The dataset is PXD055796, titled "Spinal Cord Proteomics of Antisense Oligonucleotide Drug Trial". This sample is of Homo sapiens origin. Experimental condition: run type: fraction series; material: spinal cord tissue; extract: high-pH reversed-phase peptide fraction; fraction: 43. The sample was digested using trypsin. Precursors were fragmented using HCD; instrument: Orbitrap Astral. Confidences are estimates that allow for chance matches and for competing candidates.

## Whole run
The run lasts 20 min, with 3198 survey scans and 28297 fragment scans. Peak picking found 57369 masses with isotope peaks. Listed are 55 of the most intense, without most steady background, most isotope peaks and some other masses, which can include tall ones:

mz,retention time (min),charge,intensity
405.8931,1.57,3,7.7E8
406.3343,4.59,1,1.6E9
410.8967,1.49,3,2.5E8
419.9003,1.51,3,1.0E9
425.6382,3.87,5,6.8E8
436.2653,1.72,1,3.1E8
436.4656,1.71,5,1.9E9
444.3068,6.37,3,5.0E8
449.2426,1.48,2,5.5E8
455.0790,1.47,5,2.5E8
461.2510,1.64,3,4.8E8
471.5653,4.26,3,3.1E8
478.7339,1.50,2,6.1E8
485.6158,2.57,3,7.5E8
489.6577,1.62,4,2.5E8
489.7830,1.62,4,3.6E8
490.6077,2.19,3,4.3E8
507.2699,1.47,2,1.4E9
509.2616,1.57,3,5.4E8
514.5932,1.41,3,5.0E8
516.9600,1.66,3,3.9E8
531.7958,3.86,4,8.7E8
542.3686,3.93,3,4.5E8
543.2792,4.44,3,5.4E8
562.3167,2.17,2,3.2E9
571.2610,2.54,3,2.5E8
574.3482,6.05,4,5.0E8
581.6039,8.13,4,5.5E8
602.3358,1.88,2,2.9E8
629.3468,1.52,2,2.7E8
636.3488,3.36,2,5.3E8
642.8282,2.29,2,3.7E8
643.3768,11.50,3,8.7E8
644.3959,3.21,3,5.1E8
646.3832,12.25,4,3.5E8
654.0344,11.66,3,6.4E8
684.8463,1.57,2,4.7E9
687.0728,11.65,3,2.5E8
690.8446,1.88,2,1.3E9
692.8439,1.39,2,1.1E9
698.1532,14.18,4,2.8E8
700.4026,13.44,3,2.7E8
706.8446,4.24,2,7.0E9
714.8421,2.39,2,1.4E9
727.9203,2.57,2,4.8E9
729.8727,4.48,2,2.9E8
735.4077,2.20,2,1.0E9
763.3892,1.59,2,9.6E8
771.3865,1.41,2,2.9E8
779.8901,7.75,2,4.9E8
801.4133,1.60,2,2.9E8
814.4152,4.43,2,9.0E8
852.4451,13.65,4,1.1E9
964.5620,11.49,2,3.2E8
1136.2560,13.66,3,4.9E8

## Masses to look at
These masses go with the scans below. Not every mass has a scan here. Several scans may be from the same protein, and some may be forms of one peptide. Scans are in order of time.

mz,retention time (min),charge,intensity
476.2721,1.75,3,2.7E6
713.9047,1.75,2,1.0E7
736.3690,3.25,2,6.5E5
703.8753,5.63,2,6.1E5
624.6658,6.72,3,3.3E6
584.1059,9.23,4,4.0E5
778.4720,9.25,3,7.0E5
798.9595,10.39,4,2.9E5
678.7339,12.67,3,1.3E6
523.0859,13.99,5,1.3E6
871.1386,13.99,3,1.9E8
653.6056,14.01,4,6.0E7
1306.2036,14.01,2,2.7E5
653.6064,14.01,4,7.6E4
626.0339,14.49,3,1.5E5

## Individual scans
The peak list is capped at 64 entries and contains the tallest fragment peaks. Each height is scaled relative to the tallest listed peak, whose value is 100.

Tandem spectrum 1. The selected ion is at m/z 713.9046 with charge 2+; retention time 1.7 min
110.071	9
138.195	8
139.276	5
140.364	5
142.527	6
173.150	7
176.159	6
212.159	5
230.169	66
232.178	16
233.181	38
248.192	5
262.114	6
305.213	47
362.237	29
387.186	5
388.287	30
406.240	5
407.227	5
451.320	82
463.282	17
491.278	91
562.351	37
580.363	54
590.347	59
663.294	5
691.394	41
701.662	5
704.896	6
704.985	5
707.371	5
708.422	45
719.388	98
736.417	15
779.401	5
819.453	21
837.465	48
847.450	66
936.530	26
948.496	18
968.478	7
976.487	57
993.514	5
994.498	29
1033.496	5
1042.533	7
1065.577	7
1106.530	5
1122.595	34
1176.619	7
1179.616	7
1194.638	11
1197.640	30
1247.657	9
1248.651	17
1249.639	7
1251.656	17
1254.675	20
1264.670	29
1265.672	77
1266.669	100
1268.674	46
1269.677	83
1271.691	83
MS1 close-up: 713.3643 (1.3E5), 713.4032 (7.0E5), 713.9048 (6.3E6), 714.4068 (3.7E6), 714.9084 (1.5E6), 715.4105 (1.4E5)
Top candidate: [TMTpro]-GEVEQEK[TMTpro] - 99%
Annotated peaks:
451.320,y1
580.363,y2
708.422,y3
837.465,y4
936.530,y5
1065.577,y6
362.237,b1
491.278,b2
590.347,b3
719.388,b4
847.450,b5
976.487,b6
691.394,y3-NH3
819.453,y4-H2O
463.282,a2
562.351,a3
948.496,a6
704.896,precursor-H2O(2+)
305.213,cleaved tag

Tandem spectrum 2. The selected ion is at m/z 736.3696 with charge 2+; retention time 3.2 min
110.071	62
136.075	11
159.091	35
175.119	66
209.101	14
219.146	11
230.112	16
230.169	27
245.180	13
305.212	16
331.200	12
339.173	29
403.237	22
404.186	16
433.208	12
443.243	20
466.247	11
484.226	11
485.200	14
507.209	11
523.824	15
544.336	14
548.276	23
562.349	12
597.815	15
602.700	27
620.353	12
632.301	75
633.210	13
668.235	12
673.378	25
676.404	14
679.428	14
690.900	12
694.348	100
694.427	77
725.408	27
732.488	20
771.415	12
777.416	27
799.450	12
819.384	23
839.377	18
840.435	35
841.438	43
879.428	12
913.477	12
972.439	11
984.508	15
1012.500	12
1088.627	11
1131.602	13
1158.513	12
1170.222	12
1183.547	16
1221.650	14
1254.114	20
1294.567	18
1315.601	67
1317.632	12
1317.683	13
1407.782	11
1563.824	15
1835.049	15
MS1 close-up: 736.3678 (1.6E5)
Top candidate: [TMTpro]-SLGYDVENDR - 98%
Annotated peaks:
175.119,y1
404.186,y3
632.301,y5
562.349,b3
725.408,b4
840.435,b5
544.336,b3-H2O
136.075,imm(Y)
305.212,cleaved tag

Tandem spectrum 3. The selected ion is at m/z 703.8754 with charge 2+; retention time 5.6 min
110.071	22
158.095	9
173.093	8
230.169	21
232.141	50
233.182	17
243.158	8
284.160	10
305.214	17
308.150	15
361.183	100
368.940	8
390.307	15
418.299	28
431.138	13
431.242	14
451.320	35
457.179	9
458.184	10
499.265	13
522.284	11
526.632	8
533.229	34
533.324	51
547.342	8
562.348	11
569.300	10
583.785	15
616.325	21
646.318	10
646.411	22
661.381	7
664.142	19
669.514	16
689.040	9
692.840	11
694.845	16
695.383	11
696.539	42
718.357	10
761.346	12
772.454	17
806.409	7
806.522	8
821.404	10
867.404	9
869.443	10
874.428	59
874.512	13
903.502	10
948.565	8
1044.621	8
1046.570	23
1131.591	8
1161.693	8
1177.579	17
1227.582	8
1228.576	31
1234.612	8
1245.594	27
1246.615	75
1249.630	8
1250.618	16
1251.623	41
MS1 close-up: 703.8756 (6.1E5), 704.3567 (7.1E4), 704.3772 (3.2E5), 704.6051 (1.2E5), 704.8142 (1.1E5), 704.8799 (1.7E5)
Top candidate: [TMTpro]-IDLVEGDEGR - 99%
Annotated peaks:
232.141,y2
361.183,y3
533.229,y5
761.346,y7
874.428,y8
418.299,b1
533.324,b2
646.411,b3
874.512,b5
1046.570,b7
158.095,y1-NH3
390.307,a1
431.138,internal EGDE
305.214,cleaved tag

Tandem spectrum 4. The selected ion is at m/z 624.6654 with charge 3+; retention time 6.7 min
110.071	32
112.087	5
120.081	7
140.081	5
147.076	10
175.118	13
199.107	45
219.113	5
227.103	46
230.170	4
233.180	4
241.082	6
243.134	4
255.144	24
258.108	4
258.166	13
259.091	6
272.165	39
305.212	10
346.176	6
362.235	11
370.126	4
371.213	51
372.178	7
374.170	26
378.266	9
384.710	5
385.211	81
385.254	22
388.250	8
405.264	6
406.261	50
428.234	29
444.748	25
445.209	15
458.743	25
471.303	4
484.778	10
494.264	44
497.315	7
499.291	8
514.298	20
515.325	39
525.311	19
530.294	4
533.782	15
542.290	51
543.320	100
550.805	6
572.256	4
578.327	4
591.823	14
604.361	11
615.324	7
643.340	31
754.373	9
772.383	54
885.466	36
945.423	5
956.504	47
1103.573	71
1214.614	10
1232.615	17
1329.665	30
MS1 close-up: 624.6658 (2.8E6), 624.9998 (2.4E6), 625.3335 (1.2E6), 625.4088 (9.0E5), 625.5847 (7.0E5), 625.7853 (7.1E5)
Top candidate: [TMTpro]-THPEFAIEEELPR - 99%
Annotated peaks:
175.118,y1
385.254,y3
514.298,y4
643.340,y5
772.383,y6
885.466,y7
956.504,y8
1103.573,y9
1232.615,y10
1329.665,y11
406.261,b1
543.320,b2
272.165,b2(2+)
385.211,b4(2+)
458.743,b5(2+)
494.264,b6(2+)
550.805,b7(2+)
615.324,b8(2+)
255.144,y2-NH3
754.373,y6-H2O
1214.614,y10-H2O
525.311,b2-H2O
378.266,a1
515.325,a2
199.107,internal PE-CO
219.113,internal FA
227.103,internal PE
241.082,internal EE-H2O
243.134,internal IE
259.091,internal EE
372.178,internal IEE
374.170,internal PEF
445.209,internal PEFA
110.071,imm(H)
112.087,imm(R-NH3)
120.081,imm(F)
305.212,cleaved tag

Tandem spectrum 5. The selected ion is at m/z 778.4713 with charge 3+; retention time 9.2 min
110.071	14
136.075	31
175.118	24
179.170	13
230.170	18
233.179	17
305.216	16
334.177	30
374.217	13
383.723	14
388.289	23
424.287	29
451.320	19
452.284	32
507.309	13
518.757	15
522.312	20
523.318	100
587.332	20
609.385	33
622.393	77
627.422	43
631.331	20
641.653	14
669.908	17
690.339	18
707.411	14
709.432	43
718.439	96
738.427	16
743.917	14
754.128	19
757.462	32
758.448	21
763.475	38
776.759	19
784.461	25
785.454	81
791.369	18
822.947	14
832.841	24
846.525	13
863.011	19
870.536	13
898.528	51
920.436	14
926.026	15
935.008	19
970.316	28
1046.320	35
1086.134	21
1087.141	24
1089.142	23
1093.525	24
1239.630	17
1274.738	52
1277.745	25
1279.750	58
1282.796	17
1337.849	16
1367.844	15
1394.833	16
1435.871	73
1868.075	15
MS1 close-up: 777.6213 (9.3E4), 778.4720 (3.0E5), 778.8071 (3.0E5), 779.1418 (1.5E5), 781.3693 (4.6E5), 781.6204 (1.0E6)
Top candidate: [TMTpro]-FAVYLPPK[TMTpro]AETGK[TMTpro] - 99%
Annotated peaks:
451.320,y1
609.385,y3
738.427,y4
669.908,y7(2+)
1435.871,y8
718.439,y8(2+)
452.284,b1
523.318,b2
622.393,b3
785.454,b4
898.528,b5
863.011,b10(2+)
709.432,y8-H2O(2+)
424.287,a1
870.536,a5
334.177,internal AVY
136.075,imm(Y)

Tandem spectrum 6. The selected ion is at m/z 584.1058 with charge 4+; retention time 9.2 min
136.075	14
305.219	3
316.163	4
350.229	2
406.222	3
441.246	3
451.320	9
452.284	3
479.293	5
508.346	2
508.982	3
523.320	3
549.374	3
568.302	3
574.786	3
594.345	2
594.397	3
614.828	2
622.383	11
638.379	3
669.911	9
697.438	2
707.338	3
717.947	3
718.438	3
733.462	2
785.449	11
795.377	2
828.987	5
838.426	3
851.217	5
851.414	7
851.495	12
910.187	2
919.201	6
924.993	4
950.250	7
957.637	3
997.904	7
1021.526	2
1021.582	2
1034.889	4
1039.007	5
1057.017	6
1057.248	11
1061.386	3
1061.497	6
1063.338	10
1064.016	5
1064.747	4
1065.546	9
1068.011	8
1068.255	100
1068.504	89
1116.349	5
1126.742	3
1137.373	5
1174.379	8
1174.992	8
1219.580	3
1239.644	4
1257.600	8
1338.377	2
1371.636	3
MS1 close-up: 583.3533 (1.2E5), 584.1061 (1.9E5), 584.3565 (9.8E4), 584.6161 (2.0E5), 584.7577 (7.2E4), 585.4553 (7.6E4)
Same neutral mass as scan 5, in a different charge state and at about the same time. Shared peaks include that scan's b1, b2, b3, b4, y1, y7(2+) and y8(2+).
Top candidate: [TMTpro]-FAVYLPPK[TMTpro]AETGK[TMTpro] - 90%
Annotated peaks:
451.320,y1
508.346,y2
669.911,y7(2+)
718.438,y8(2+)
479.293,y8(3+)
452.284,b1
523.320,b2
622.383,b3
785.449,b4
594.397,a3
136.075,imm(Y)

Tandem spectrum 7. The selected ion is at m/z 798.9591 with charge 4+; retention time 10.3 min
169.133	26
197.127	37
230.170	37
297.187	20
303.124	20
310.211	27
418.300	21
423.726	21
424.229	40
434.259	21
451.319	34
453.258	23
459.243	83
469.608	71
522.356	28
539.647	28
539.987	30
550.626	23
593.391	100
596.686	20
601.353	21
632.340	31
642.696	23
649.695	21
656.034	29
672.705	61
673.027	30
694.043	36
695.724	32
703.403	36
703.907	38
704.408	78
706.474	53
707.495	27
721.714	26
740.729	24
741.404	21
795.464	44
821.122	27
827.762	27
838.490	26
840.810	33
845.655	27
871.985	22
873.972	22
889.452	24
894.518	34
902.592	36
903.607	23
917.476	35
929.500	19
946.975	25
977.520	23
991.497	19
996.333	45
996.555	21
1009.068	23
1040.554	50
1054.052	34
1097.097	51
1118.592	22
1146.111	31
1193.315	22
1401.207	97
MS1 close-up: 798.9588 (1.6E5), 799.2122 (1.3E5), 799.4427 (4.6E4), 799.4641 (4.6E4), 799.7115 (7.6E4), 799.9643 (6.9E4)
Top candidate: [TMTpro]-EFHQAGK[TMTpro]PIGLC[Carbamidomethyl]C[Carbamidomethyl]IAPVLAAK[TMTpro] - 99%
Annotated peaks:
451.319,y1
522.356,y2
593.391,y3
706.474,y4
902.592,y6
434.259,b1
423.726,b4(2+)
917.476,b5
459.243,b5(2+)
703.907,b7(2+)
469.608,b7(3+)
539.647,b9(3+)
649.695,b12(3+)
1054.052,b13(2+)
740.729,b14(3+)
1146.111,b15(2+)
310.211,internal PVL
539.987,b9(3+) 13C

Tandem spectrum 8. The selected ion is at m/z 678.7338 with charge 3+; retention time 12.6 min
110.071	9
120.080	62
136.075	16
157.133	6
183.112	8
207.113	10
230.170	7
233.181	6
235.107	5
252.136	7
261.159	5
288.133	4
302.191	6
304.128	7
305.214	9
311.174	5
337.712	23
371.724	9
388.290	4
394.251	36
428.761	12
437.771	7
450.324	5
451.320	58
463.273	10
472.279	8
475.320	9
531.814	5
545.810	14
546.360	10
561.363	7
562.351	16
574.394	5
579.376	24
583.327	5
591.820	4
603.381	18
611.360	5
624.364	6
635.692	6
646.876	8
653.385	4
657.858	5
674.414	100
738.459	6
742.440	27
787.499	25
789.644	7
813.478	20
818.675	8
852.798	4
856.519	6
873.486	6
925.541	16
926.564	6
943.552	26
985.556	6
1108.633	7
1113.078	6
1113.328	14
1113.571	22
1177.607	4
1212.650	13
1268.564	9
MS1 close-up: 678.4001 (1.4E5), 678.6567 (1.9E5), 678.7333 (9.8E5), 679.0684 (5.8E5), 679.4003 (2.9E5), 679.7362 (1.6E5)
Top candidate: [TMTpro]-AVAGAISSFIAYQK[TMTpro] - 99%
Annotated peaks:
451.320,y1
579.376,y2
742.440,y3
371.724,y3(2+)
813.478,y4
926.564,y5
475.320,b2
546.360,b3
603.381,b4
674.414,b5
787.499,b6
1108.633,b9
562.351,y2-NH3
856.519,b7-H2O
943.552,b8-H2O
207.113,internal SF-CO
235.107,internal SF
261.159,internal FI
120.080,imm(F)
136.075,imm(Y)
305.214,cleaved tag

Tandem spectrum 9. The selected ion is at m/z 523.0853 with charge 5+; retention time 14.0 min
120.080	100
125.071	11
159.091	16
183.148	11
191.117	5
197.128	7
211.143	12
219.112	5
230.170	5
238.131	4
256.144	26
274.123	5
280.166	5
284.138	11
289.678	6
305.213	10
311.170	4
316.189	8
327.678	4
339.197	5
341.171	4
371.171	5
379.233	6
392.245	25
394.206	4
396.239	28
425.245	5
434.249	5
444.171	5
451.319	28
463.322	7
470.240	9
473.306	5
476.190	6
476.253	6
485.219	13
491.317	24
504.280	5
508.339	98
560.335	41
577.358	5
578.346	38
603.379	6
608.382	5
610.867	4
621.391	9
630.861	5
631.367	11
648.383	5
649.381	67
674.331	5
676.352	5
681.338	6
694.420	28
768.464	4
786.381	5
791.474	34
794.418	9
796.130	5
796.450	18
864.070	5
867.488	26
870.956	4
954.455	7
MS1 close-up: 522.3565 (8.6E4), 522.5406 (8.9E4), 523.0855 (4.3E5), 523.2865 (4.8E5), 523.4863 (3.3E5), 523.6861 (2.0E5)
Top candidate: [TMTpro]-SVSAFAPIC[Carbamidomethyl]NPVLC[Carbamidomethyl]PWGK[TMTpro] - 99%
Annotated peaks:
451.319,y1
508.339,y2
694.420,y3
791.474,y4
396.239,y4(2+)
476.253,y5(2+)
630.861,y8(2+)
392.245,b1
491.317,b2
578.346,b3
649.381,b4
796.450,b5
867.488,b6
339.197,y3-NH3(2+)
473.306,b2-H2O
560.335,b3-H2O
631.367,b4-H2O
463.322,a2
621.391,a4
183.148,internal PI-CO
191.117,internal AF-CO
197.128,internal PV
211.143,internal PI
219.112,internal AF
256.144,internal PW-CO
274.123,internal IC[Carbamidomethyl]
284.138,internal PW
311.170,internal NPV
371.171,internal PIC[Carbamidomethyl]
444.171,internal C[Carbamidomethyl]PW
470.240,internal PVLC[Carbamidomethyl]
485.219,internal PIC[Carbamidomethyl]N
681.338,internal PIC[Carbamidomethyl]NPV
120.080,imm(F)
159.091,imm(W)
305.213,cleaved tag

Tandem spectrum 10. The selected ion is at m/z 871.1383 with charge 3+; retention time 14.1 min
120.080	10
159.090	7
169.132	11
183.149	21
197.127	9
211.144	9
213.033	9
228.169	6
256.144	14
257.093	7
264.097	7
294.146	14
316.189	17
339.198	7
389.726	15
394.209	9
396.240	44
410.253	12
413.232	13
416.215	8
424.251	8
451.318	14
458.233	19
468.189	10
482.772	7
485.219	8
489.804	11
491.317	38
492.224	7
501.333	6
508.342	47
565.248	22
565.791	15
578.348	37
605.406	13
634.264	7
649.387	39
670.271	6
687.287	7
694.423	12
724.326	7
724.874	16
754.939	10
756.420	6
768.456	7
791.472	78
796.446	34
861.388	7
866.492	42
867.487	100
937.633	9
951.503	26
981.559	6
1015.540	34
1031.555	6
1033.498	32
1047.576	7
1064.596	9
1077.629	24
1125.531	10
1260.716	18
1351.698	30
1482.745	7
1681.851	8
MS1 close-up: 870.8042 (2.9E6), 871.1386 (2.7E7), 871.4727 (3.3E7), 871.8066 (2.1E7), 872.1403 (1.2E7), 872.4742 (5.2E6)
Same neutral mass as scan 9, at another charge and at about the same time. The peaks in common include scan 9's b4, b5, b6, y1, y2, y3, y4 and y4(2+).
Top candidate: [TMTpro]-SVSAFAPIC[Carbamidomethyl]NPVLC[Carbamidomethyl]PWGK[TMTpro] - 99%
Annotated peaks:
451.318,y1
508.342,y2
694.423,y3
791.472,y4
396.240,y4(2+)
951.503,y5
1064.596,y6
1260.716,y8
491.317,b2
578.348,b3
649.387,b4
796.446,b5
867.487,b6
1077.629,b8
1351.698,b10
339.198,y3-NH3(2+)
1047.576,y6-NH3
768.456,a5
169.132,internal PV-CO
183.149,internal PI-CO
197.127,internal PV
211.144,internal PI
485.219,internal PIC[Carbamidomethyl]N
120.080,imm(F)
159.090,imm(W)

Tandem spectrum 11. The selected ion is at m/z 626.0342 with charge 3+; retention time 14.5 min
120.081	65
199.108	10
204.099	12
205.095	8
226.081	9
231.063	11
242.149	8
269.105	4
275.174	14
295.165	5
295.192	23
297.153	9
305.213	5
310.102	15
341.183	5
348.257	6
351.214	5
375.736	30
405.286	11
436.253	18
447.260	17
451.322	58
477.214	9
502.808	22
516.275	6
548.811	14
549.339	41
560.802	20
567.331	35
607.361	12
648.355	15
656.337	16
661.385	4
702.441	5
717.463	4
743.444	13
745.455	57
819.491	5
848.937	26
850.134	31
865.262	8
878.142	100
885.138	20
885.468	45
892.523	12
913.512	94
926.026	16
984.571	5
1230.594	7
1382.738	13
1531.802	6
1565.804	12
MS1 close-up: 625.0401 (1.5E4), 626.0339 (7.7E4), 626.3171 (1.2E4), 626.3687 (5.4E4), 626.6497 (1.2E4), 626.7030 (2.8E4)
Top candidate: [TMTpro]-MLPVFFGESIK[TMTpro] - 99%
Annotated peaks:
451.322,y1
984.571,y6
436.253,b1
549.339,b2
745.455,b4
892.523,b5
819.491,y5-H2O
717.463,a4
120.081,imm(F)
305.213,cleaved tag

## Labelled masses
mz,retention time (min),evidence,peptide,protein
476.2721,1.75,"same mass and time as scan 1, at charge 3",[TMTpro]-GEVEQEK[TMTpro],ATP2B4
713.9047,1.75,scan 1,[TMTpro]-GEVEQEK[TMTpro],ATP2B4
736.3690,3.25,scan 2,[TMTpro]-SLGYDVENDR,ACTN4
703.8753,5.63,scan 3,[TMTpro]-IDLVEGDEGR,HK1 (or a close relative)
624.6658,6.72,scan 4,[TMTpro]-THPEFAIEEELPR,ATP2B4
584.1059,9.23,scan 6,[TMTpro]-FAVYLPPK[TMTpro]AETGK[TMTpro],ESD
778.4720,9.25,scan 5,[TMTpro]-FAVYLPPK[TMTpro]AETGK[TMTpro],ESD
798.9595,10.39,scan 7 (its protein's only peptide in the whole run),[TMTpro]-EFHQAGK[TMTpro]PIGLC[Carbamidomethyl]C[Carbamidomethyl]IAPVLAAK[TMTpro],GATD3 (rests on one peptide)
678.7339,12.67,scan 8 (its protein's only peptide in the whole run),[TMTpro]-AVAGAISSFIAYQK[TMTpro],CD99 (rests on one peptide)
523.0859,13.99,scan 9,[TMTpro]-SVSAFAPIC[Carbamidomethyl]NPVLC[Carbamidomethyl]PWGK[TMTpro],ESD
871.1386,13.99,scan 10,[TMTpro]-SVSAFAPIC[Carbamidomethyl]NPVLC[Carbamidomethyl]PWGK[TMTpro],ESD
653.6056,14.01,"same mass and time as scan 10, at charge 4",[TMTpro]-SVSAFAPIC[Carbamidomethyl]NPVLC[Carbamidomethyl]PWGK[TMTpro],ESD
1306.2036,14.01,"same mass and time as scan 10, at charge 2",[TMTpro]-SVSAFAPIC[Carbamidomethyl]NPVLC[Carbamidomethyl]PWGK[TMTpro],ESD
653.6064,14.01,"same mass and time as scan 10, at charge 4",[TMTpro]-SVSAFAPIC[Carbamidomethyl]NPVLC[Carbamidomethyl]PWGK[TMTpro],ESD
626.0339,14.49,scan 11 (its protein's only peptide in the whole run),[TMTpro]-MLPVFFGESIK[TMTpro],RFLNA (rests on one peptide)

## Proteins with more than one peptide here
- Scans 1 and 4: 2 peptides of Plasma membrane calcium-transporting ATPase 4 (ATP2B4, P23634). These scans cover residues 736-742 and 1168-1180 of its 1241 residues.
- Scans 5, 6, 9 and 10: 2 peptides of S-formylglutathione hydrolase (ESD, P10768). These scans cover residues 32-44 and 168-185 of its 282 residues.